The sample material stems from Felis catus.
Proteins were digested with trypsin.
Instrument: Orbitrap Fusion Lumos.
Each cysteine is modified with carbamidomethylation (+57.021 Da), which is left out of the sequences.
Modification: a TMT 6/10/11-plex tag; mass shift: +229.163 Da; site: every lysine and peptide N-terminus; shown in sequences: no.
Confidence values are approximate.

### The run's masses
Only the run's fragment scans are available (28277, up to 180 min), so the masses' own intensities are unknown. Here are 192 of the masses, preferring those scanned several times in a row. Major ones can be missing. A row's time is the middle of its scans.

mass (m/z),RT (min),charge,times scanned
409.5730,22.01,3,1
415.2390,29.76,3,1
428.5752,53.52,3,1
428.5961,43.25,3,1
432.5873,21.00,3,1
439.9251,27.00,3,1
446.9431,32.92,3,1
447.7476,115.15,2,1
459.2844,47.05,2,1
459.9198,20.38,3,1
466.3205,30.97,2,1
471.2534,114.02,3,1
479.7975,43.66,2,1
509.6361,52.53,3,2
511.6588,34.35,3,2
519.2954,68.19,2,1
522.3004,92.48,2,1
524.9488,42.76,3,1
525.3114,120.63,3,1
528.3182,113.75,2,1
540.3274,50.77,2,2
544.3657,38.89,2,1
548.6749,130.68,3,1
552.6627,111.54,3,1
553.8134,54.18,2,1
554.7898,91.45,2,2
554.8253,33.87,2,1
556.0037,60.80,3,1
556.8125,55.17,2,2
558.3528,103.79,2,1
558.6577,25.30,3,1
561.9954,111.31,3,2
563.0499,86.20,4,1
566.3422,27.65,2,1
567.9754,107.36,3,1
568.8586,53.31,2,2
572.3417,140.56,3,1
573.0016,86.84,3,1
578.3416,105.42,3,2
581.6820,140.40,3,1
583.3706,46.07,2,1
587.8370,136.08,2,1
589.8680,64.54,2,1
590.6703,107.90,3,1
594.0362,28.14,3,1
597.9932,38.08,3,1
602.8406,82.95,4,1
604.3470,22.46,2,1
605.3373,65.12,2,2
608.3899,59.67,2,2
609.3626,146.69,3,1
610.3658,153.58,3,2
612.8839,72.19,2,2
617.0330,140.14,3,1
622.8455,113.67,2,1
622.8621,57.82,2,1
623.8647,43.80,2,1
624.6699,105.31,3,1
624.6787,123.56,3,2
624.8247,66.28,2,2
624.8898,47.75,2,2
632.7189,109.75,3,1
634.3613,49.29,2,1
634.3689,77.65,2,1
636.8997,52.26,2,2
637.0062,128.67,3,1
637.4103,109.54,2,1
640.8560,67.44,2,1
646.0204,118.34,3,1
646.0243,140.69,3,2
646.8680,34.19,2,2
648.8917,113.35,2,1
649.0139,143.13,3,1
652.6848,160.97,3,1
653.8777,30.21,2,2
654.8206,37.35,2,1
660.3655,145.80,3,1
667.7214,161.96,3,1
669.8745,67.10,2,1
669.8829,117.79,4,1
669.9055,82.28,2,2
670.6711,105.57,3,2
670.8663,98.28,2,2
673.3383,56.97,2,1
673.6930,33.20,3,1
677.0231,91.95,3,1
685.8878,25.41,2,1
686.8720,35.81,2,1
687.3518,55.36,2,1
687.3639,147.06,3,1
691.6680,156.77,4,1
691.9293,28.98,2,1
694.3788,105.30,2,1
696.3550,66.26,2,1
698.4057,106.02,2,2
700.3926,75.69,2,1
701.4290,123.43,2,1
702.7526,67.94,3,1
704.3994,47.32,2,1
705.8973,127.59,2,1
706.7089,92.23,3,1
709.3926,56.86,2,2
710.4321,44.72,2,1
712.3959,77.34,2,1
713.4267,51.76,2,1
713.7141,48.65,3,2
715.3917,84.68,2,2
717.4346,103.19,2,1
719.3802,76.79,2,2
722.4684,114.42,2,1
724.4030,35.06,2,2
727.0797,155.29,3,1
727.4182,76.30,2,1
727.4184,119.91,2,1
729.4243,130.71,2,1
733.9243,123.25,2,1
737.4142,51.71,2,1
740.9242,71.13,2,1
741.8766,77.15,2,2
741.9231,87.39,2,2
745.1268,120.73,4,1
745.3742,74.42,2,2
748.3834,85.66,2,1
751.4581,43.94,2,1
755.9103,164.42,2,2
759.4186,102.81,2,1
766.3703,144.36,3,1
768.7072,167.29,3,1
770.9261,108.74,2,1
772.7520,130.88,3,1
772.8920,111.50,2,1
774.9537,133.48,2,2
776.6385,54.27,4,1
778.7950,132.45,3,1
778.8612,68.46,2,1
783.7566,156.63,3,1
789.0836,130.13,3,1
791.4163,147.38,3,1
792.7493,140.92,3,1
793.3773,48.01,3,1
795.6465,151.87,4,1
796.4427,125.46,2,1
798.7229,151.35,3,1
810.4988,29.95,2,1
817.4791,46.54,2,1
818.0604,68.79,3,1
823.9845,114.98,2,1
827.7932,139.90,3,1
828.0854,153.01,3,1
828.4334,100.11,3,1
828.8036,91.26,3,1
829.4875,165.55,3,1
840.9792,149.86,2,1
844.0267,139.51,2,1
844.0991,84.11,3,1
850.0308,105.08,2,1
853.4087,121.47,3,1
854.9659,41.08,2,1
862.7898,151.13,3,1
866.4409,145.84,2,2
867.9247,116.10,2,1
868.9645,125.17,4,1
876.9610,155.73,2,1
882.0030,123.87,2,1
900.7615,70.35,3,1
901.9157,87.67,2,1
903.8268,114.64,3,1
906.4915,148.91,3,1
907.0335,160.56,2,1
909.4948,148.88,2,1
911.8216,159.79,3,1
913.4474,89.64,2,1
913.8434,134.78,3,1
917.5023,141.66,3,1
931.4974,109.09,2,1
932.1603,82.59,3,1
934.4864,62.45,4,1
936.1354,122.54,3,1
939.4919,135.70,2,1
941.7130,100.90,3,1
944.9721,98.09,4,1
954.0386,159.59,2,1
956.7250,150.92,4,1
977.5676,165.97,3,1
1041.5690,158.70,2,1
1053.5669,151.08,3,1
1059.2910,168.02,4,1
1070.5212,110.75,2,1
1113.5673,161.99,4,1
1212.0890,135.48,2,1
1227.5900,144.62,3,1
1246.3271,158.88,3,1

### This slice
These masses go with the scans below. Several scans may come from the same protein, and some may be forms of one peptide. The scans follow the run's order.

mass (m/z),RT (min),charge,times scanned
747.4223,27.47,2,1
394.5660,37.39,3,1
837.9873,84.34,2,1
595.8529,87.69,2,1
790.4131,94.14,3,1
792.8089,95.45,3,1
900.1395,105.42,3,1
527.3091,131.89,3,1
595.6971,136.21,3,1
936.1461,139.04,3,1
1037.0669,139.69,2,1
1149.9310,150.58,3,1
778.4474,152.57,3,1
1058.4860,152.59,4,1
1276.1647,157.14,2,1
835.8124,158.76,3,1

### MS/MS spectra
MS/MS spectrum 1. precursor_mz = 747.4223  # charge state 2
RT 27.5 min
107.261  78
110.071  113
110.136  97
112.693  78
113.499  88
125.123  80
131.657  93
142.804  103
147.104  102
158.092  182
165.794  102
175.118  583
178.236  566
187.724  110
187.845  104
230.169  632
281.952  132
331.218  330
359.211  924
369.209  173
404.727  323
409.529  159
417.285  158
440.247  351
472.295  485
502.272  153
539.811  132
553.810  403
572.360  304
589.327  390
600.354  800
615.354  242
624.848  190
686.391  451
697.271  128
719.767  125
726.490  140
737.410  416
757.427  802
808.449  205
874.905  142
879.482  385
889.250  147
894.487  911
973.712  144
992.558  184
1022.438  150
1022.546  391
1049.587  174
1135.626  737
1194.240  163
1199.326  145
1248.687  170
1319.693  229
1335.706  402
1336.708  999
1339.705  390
Putative peptide: ELQHAALGGAAAR
ID confidence: 99%
From: Secretory carrier-associated membrane protein (SCAMP3, A0ABI7WZ06)
Matched peaks:
ion	m/z
immonium H	110.07
y1-NH3	158.09
y1	175.12
cleaved tag	230.17
a1	331.22
b1	359.21
b6²⁺	440.25
b2	472.30
y6	502.27
b9²⁺	553.81
a3	572.36
b10²⁺	589.33
b3	600.35
y7	615.35
b11²⁺	624.85
y8	686.39
b4	737.41
y9	757.43
b5	808.45
b6	879.48
y10	894.49
y11	1022.55
b8	1049.59
y12	1135.63
b11	1248.69

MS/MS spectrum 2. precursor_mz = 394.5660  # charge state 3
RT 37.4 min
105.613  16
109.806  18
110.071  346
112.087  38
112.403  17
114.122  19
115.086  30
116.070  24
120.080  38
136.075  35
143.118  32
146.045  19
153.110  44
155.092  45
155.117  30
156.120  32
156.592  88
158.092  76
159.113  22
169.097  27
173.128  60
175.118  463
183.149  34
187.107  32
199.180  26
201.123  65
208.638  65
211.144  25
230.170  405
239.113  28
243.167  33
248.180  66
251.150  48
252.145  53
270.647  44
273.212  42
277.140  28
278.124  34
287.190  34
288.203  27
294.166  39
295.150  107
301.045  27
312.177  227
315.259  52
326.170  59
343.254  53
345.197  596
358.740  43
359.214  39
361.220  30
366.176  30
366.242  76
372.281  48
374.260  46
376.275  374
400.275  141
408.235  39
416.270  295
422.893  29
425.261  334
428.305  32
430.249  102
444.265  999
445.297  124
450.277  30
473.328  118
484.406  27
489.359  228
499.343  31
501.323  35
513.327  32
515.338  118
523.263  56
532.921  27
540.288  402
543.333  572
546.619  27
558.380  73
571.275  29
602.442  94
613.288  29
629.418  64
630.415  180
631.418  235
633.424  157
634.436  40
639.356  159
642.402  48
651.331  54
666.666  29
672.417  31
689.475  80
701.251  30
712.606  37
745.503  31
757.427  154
Putative peptide: DVVVDIHR
ID confidence: 99%
From: Nuclear migration protein nudC (NUDC, A0ABI8A7A7)
Matched peaks:
ion	m/z
immonium H	110.07
immonium R-NH3	112.09
y2²⁺	156.59
y1-NH3	158.09
y1	175.12
cleaved tag	230.17
int(IH)	251.15
y4²⁺	270.65
y2-H2O	294.17
y2-NH3	295.15
y2	312.18
b1	345.20
int(DIH)	366.18
y3-NH3	408.24
a2	416.27
y3	425.26
b2	444.27
a3	515.34
y4-NH3	523.26
y4	540.29
b3	543.33
y5	639.36
b4	642.40
b5	757.43

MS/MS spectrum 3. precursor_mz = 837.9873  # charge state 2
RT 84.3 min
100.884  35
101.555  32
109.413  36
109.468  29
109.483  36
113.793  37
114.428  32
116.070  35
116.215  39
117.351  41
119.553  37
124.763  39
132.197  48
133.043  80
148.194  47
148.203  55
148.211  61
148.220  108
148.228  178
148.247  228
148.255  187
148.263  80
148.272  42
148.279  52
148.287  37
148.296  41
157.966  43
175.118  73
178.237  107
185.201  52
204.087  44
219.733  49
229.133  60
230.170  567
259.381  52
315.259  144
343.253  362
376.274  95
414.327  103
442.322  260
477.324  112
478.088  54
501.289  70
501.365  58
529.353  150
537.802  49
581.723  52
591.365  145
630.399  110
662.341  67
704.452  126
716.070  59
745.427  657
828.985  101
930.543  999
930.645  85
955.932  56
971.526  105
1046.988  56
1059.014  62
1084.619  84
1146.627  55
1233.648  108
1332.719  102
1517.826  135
Putative peptide: LVSTDPEINTK
ID confidence: 99%
From: Nuclear migration protein nudC (NUDC, A0ABI8A7A7)
Matched peaks:
ion	m/z
cleaved tag	230.17
a1	315.26
b1	343.25
y1	376.27
a2	414.33
b2	442.32
y2	477.32
b3	529.35
y3	591.37
b4	630.40
y4	704.45
b5	745.43
prec-H2O²⁺	828.99
y6	930.54
b7	971.53
y8	1146.63
y9	1233.65
y10	1332.72

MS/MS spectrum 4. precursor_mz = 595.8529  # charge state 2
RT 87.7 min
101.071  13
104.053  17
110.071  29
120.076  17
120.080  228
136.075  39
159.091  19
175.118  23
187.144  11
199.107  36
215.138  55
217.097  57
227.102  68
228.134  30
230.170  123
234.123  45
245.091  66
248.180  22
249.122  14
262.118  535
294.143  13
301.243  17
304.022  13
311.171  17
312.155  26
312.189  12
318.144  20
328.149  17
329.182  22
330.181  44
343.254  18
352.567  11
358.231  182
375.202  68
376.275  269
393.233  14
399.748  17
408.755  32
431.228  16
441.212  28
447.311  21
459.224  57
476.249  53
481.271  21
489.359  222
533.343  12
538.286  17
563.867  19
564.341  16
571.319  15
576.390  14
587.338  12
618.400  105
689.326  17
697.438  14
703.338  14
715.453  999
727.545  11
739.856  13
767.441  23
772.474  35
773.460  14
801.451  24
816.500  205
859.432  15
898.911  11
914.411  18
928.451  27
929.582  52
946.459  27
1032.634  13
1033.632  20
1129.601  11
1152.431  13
Putative peptide: not identified

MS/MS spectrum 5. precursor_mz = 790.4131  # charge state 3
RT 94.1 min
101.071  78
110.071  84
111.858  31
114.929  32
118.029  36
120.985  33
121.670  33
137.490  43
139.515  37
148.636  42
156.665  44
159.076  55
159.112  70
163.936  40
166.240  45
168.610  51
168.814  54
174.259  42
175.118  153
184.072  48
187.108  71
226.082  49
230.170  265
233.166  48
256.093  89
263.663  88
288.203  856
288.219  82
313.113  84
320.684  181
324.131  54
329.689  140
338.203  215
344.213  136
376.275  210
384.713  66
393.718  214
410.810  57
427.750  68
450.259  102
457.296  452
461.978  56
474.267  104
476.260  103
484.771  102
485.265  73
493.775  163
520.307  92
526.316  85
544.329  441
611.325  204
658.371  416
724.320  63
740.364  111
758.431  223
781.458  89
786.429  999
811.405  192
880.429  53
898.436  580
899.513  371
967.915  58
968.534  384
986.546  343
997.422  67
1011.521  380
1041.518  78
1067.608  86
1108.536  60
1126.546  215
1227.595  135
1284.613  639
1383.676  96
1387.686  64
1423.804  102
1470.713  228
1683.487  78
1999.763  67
Putative peptide: NISNQLSVGTDISAEHADLR
ID confidence: 99%
From: Secernin-2 (SCRN2, A0ABI8AJR8)
Matched peaks:
ion	m/z
immonium Q	101.07
immonium H	110.07
int(GT)	159.08
int(SV-CO)	159.11
y1	175.12
int(SV)	187.11
cleaved tag	230.17
y2	288.20
int(HAD)	324.13
b1	344.21
b2	457.30
y4	474.27
b3-H2O	526.32
b3	544.33
y5	611.33
b4	658.37
y6	740.36
a5	758.43
b5	786.43
y7	811.41
y8-H2O	880.43
y8	898.44
b6	899.51
b7-H2O	968.53
b7	986.55
y9	1011.52
b18²⁺	1041.52
b8-H2O	1067.61
y10-H2O	1108.54
y10	1126.55
y11	1227.60
y12	1284.61
y13	1383.68
y14	1470.71

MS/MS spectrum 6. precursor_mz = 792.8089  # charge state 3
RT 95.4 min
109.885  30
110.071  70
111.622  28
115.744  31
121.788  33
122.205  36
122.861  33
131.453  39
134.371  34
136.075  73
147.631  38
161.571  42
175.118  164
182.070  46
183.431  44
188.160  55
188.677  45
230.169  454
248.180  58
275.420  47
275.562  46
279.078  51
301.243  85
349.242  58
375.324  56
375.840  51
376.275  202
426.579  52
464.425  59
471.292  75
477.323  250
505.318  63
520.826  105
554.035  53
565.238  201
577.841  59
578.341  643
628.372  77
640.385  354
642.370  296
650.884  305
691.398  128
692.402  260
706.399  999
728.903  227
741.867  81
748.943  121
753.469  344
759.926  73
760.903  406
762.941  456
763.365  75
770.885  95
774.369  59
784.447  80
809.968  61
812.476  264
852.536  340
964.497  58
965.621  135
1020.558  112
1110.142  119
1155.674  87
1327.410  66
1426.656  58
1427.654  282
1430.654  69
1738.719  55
Putative peptide: QKPEVDQQIVIYTK
ID confidence: 99%
From: Tetraspanin (TSPAN5, A0ABI7Y604)
Matched peaks:
ion	m/z
immonium Y	136.08
cleaved tag	230.17
b2-H2O²⁺	349.24
y1	376.28
b4²⁺	471.29
y2	477.32
b5²⁺	520.83
b6²⁺	578.34
y3	640.39
b7²⁺	642.37
b8²⁺	706.40
y4	753.47
b9²⁺	762.94
b10²⁺	812.48
y5	852.54
y6	965.62
b6	1155.67

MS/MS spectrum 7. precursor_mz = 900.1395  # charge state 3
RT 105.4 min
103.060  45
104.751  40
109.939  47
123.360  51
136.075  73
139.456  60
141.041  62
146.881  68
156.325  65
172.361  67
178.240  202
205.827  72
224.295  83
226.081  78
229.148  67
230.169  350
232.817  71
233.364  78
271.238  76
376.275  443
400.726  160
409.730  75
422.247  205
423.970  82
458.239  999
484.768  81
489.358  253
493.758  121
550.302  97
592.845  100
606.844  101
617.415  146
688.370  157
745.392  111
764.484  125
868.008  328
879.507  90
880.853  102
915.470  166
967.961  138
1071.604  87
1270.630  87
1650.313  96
Putative peptide: TSRPEN(+0.98)AIIYNSNEDFQIK
ID confidence: 99%
From: Transketolase (TKT, A0ABI7YVR3)
Matched peaks:
ion	m/z
immonium Y	136.08
cleaved tag	230.17
y1	376.28
b5²⁺	400.73
b6²⁺	458.24
y2	489.36
b7²⁺	493.76
b8²⁺	550.30
b9²⁺	606.84
y3	617.42
b10²⁺	688.37
b11²⁺	745.39
y4	764.48
y5	879.51
b6	915.47
b15²⁺	967.96

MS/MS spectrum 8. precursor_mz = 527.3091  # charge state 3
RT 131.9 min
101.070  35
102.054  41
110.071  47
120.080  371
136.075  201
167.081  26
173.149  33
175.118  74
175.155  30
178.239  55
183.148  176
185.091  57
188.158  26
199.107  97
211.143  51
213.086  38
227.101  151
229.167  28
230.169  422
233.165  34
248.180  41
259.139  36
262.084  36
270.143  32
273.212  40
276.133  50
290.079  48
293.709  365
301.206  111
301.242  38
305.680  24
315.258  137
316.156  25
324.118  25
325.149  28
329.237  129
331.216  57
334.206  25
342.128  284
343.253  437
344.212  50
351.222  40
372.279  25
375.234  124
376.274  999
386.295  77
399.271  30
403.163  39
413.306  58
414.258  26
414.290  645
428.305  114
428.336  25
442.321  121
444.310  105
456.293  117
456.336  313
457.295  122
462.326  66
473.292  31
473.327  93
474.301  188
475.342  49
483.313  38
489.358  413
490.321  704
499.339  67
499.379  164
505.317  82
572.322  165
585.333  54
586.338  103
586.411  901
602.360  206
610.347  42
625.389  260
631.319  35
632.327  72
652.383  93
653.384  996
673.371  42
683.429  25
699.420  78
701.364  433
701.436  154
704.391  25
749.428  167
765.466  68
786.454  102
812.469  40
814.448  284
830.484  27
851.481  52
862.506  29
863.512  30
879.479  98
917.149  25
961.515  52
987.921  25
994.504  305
Putative peptide: LFYPEDPIK
ID confidence: 99%
From: 5-phosphohydroxy-L-lysine phospho-lyase (PHYKPL, A0ABI7ZHG5)
Matched peaks:
ion	m/z
immonium E	102.05
immonium F	120.08
immonium Y	136.08
int(PI-CO)	183.15
int(DP-CO)	185.09
int(PE-CO)	199.11
int(PI)	211.14
int(DP)	213.09
int(PE)	227.10
cleaved tag	230.17
y3²⁺	293.71
a1	315.26
int(PED-H2O)	324.12
int(PED)	342.13
b1	343.25
y4²⁺	351.22
y1	376.27
a2	462.33
y2	489.36
b2	490.32
y3	586.41
a3	625.39
b3	653.38
y4-H2O	683.43
y4	701.44
y5-H2O	812.47
y5	830.48
a5	851.48
b5	879.48
b6	994.50

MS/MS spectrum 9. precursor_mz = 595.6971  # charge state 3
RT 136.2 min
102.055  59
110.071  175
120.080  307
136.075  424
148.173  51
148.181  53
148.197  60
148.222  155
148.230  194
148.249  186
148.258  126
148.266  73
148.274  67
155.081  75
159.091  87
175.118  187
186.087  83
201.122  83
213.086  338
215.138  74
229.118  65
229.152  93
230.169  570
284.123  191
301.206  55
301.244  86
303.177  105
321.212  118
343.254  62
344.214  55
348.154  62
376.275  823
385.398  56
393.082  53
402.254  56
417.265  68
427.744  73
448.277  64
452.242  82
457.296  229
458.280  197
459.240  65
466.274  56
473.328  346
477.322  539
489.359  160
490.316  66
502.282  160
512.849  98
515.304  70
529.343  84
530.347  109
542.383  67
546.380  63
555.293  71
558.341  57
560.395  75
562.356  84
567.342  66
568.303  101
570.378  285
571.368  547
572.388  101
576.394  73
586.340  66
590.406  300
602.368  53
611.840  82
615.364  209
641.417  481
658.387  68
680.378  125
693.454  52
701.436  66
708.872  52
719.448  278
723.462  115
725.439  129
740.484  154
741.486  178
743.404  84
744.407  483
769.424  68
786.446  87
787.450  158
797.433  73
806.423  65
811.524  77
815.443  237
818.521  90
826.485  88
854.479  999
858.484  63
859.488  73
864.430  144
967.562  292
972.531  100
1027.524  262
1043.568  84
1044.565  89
Putative peptide: EVLPGEIVEITK
ID confidence: 99%
From: Amidophosphoribosyltransferase (PPAT, A0ABI7VZP0)
Matched peaks:
ion	m/z
immonium E	102.06
cleaved tag	230.17
int(PGE)	284.12
y1	376.28
y6-H2O²⁺	457.30
b2	458.28
y2	477.32
b3	571.37
y3	590.41
y4-H2O	701.44
y4	719.45
b5	725.44
y5	818.52
a6	826.49
b6	854.48
b7	967.56

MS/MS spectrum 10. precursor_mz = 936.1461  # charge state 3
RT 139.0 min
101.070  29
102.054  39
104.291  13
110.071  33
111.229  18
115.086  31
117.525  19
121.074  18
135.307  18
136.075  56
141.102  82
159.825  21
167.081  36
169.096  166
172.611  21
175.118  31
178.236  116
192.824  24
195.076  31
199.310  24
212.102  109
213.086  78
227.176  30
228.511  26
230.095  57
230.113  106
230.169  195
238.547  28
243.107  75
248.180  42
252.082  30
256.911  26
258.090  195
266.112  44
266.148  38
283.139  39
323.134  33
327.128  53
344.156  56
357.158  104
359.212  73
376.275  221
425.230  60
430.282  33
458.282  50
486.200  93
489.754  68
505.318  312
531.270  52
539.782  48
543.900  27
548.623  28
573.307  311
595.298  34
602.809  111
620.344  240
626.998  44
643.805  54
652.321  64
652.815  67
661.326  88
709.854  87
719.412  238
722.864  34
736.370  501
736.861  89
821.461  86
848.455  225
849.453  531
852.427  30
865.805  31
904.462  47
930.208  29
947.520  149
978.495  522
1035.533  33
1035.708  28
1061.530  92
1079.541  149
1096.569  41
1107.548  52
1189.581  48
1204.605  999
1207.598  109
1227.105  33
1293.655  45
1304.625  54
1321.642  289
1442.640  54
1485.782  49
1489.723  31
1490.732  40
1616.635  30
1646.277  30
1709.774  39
Putative peptide: EVDYLETQNPALPCVEVDEK
ID confidence: 99%
From: Olfactomedin like 3 (OLFML3, A0ABI8ADT0)
Matched peaks:
ion	m/z
immonium Q	101.07
immonium E	102.05
immonium Y	136.08
int(PA-CO)	141.10
int(PA)	169.10
int(NP)	212.10
int(PC-CO)	230.10
int(TQ)	230.11
cleaved tag	230.17
int(QN)	243.11
int(PC)	258.09
int(NPA)	283.14
int(TQN)	344.16
int(PCV)	357.16
b1	359.21
y1	376.28
a2	430.28
b2	458.28
int(PCVE)	486.20
y2	505.32
b3	573.31
y8²⁺	602.81
y3	620.34
y4	719.41
b4	736.37
a5	821.46
y5	848.46
b5	849.45
y6	947.52
b6	978.50
b7-H2O	1061.53
b7	1079.54
y7	1107.55
b8-H2O	1189.58
y8	1204.61
b8	1207.60
a9	1293.66
b9-NH3	1304.63
b9	1321.64
y11	1485.78
b11	1489.72
b11 M+1	1490.73

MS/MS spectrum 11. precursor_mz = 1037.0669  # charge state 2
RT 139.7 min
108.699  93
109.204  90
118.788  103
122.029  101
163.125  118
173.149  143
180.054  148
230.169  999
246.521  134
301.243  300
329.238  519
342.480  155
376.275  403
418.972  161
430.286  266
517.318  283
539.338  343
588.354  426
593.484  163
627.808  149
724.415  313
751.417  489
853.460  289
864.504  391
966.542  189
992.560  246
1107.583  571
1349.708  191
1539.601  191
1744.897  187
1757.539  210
Putative peptide: VTSAYLQDIENAYK
ID confidence: 99%
From: NADH dehydrogenase [ubiquinone] 1 alpha subcomplex subunit 10, mitochondrial (NDUFA10, A0ABI7X5N5)
Matched peaks:
ion	m/z
cleaved tag	230.17
a1	301.24
b1	329.24
y1	376.28
b2	430.29
b3	517.32
y2	539.34
b4	588.35
y4	724.42
b5	751.42
y5	853.46
b6	864.50
y6	966.54
b7	992.56
b8	1107.58
b10	1349.71
y13	1744.90

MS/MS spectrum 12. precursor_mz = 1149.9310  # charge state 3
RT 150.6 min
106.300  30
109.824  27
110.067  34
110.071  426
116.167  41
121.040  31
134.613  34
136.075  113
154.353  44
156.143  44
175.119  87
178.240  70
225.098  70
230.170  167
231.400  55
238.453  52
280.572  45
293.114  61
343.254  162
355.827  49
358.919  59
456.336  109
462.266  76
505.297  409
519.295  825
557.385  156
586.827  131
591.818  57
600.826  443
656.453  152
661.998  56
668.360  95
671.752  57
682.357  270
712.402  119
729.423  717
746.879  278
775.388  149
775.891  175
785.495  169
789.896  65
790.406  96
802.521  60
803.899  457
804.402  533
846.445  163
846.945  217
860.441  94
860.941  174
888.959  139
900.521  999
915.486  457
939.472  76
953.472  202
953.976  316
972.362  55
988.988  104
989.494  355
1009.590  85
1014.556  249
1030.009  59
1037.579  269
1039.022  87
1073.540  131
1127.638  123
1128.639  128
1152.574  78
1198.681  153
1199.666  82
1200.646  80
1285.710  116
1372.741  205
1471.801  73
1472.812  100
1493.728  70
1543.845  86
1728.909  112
Putative peptide: ILTVEDHYYEGGIGEAVSSALVGEPGITVSR
ID confidence: 99%
From: Transketolase (TKT, A0ABI7YVR3)
Matched peaks:
ion	m/z
immonium H	110.07
immonium Y	136.08
y1	175.12
cleaved tag	230.17
int(YE)	293.11
b1	343.25
b2	456.34
y4	462.27
b7²⁺	519.30
b3	557.39
b8-H2O²⁺	591.82
b8²⁺	600.83
b4	656.45
b9²⁺	682.36
y7-NH3	712.40
y7	729.42
b10²⁺	746.88
b11²⁺	775.39
b11²⁺ M+1	775.89
b5	785.50
b12²⁺	803.90
b12²⁺ M+1	804.40
b13²⁺	860.44
b13²⁺ M+1	860.94
b14²⁺	888.96
b6	900.52
y9	915.49
b15²⁺	953.47
b15²⁺ M+1	953.98
b16²⁺	988.99
a7	1009.59
y10	1014.56
b7	1037.58
y11	1127.64
y11 M+1	1128.64
y12	1198.68
b8	1200.65
y13	1285.71
y14	1372.74
y15	1471.80
y15 M+1	1472.81
y18	1728.91

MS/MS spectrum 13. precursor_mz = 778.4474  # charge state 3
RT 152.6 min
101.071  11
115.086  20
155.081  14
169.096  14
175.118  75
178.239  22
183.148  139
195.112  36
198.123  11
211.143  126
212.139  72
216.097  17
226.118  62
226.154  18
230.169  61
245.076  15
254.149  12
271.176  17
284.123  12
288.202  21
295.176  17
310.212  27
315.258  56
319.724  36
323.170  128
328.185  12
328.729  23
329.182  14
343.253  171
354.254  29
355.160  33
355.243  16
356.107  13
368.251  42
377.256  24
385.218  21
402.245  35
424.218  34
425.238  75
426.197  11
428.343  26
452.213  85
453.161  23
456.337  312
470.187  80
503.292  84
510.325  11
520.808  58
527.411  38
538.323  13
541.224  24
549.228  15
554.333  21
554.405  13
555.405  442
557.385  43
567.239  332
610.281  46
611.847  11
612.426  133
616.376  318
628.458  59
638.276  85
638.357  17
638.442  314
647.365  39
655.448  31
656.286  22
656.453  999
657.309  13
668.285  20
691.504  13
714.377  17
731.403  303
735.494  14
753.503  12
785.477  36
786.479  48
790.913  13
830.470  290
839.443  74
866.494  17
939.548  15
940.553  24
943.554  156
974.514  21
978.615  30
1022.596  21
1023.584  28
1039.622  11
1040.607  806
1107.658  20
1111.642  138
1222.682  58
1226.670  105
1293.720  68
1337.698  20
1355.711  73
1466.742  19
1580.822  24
Putative peptide: ILVTPPQEDAPLVDITNIR
ID confidence: 99%
From: Transketolase (TKT, A0ABI7YVR3)
Matched peaks:
ion	m/z
immonium Q	101.07
int(AP)	169.10
y1	175.12
int(PL-CO)	183.15
int(PP)	195.11
int(PQ-CO)	198.12
int(PL)	211.14
int(TN)	216.10
int(PQ)	226.12
cleaved tag	230.17
int(ED)	245.08
y2-NH3	271.18
int(DAP)	284.12
y2	288.20
int(PLV)	310.21
a1	315.26
int(PPQ)	323.17
int(LVD)	328.19
int(ITN)	329.18
b1	343.25
int(PQE)	355.16
y3-NH3	385.22
y3	402.25
int(TPPQ)	424.22
int(PLVD)	425.24
a2	428.34
int(PPQE)	452.21
b2	456.34
int(PQED)	470.19
y4	503.29
y9²⁺	520.81
a3	527.41
int(PLVDI)	538.32
int(PQEDA)	541.22
b3	555.41
int(PPQED)	567.24
y5	616.38
a4	628.46
int(PPQEDA)	638.28
b4-H2O	638.44
b4	656.45
y6-NH3	714.38
y6	731.40
b5-H2O	735.49
b5	753.50
y14²⁺	790.91
y7	830.47
y15²⁺	839.44
y8	943.55
b7	978.62
y9-H2O	1022.60
y9-NH3	1023.58
y9	1040.61
b8	1107.66
y10	1111.64
b9	1222.68
y11	1226.67
b10	1293.72
y12-H2O	1337.70
y12	1355.71
y13-NH3	1466.74
y14	1580.82

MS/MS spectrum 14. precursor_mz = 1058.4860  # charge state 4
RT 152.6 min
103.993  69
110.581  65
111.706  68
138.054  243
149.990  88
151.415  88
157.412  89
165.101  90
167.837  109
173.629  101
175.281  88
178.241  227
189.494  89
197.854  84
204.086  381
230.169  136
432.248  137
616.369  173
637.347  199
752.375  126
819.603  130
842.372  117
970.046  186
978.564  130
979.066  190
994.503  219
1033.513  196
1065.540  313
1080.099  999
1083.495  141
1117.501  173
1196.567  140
Putative peptide: MAAISESNINFCGSHCGVSIGEDGPSQMALEDLAMFR
ID confidence: 90%
From: Transketolase (TKT, A0ABI7YVR3)
Matched peaks:
ion	m/z
cleaved tag	230.17
b2	432.25
b4	616.37
y5	637.35
y6	752.38
y8	994.50
b8	1033.51
y9	1065.54
b19-H2O²⁺	1117.50
y10	1196.57

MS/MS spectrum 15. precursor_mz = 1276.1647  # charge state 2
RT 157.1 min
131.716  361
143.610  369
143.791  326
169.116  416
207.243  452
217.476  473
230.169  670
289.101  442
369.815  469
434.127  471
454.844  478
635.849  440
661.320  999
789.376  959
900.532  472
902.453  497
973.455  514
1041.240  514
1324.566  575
Putative peptide: NMADQIVQEICSQIQSTK
ID confidence: 60%
Alternatives: another sequence or form (40%)
From: Transketolase (TKT, A0ABI7YVR3), if the peptide is right
Matched peaks:
ion	m/z
cleaved tag	230.17
b4	661.32
b5	789.38
b6	902.45

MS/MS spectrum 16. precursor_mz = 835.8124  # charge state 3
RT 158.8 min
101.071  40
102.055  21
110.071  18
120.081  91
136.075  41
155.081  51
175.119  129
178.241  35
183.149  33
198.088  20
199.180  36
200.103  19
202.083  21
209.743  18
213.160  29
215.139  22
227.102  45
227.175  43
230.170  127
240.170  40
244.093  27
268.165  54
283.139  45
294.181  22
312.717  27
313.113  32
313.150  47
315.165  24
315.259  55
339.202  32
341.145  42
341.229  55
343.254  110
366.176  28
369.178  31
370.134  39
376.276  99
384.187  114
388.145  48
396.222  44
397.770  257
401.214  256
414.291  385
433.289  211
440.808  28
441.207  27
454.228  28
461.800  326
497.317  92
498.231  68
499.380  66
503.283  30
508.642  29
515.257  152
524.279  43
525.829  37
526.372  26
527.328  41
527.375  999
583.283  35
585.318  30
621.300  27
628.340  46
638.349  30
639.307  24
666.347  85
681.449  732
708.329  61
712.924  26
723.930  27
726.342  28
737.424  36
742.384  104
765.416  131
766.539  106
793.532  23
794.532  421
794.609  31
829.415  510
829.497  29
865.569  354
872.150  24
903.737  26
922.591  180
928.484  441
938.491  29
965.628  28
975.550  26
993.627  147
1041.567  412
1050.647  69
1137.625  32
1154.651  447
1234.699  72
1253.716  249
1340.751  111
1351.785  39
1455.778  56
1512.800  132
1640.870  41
Putative peptide: IAIPGLAGAGN(+0.98)SVLLVSNLNPER
ID confidence: 99%
From: Polypyrimidine tract-binding protein 1 (PTBP1, A0ABI8A5M5)
Matched peaks:
ion	m/z
immonium E	102.06
int(PG)	155.08
y1	175.12
int(LL-CO)	199.18
int(AGA)	200.10
int(SN)	202.08
int(VL)	213.16
int(PE)	227.10
int(LL)	227.18
cleaved tag	230.17
int(AGN(+0.98))	244.09
int(IPG)	268.17
int(SNL)	315.17
a1	315.26
int(AIPG)	339.20
int(NPE)	341.15
b1	343.25
y3-NH3	384.19
int(PGLAG)	396.22
y3	401.21
b2	414.29
int(LNPE)	454.23
y4-NH3	498.23
a3	499.38
y4	515.26
b3	527.38
y5	628.34
b5	681.45
y6	742.38
a6	766.54
b6	794.53
y7	829.42
b7	865.57
b8	922.59
y8	928.48
a9	965.63
b9	993.63
y9	1041.57
b10	1050.65
y10-NH3	1137.63
y10	1154.65
b12-H2O	1234.70
y11	1253.72
y12	1340.75
b13	1351.79
y13	1455.78
y14	1512.80
y16	1640.87

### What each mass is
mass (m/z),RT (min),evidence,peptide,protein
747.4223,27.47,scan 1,ELQHAALGGAAAR,SCAMP3
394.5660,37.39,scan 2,DVVVDIHR,NUDC
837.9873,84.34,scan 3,LVSTDPEINTK,NUDC
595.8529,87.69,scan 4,not assigned,-
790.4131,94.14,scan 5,NISNQLSVGTDISAEHADLR,SCRN2
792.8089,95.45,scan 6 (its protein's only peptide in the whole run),QKPEVDQQIVIYTK,TSPAN5 (rests on one peptide)
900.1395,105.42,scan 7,TSRPEN(+0.98)AIIYNSNEDFQIK,TKT
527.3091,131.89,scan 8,LFYPEDPIK,PHYKPL
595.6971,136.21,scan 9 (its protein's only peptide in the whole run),EVLPGEIVEITK,PPAT (rests on one peptide)
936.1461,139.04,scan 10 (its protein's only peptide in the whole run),EVDYLETQNPALPCVEVDEK,OLFML3 (rests on one peptide)
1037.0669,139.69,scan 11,VTSAYLQDIENAYK,NDUFA10
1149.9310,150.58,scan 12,ILTVEDHYYEGGIGEAVSSALVGEPGITVSR,TKT
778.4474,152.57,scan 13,ILVTPPQEDAPLVDITNIR,TKT
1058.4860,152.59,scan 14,MAAISESNINFCGSHCGVSIGEDGPSQMALEDLAMFR,TKT
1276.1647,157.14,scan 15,NMADQIVQEICSQIQSTK (uncertain),"TKT, if the peptide is right"
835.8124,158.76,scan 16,IAIPGLAGAGN(+0.98)SVLLVSNLNPER,PTBP1

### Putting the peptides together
- Scans 2 and 3: 2 peptides of Nuclear migration protein nudC (NUDC, A0ABI8A7A7). These scans cover residues 198-205 and 258-268 of its 332 residues.
- Scans 7, 12, 13 and 14: 4 peptides of Transketolase (TKT, A0ABI7YVR3). These scans cover residues 347-365, 465-501, 535-553 and 619-649 of its 686 residues. Scan 15 may belong here too.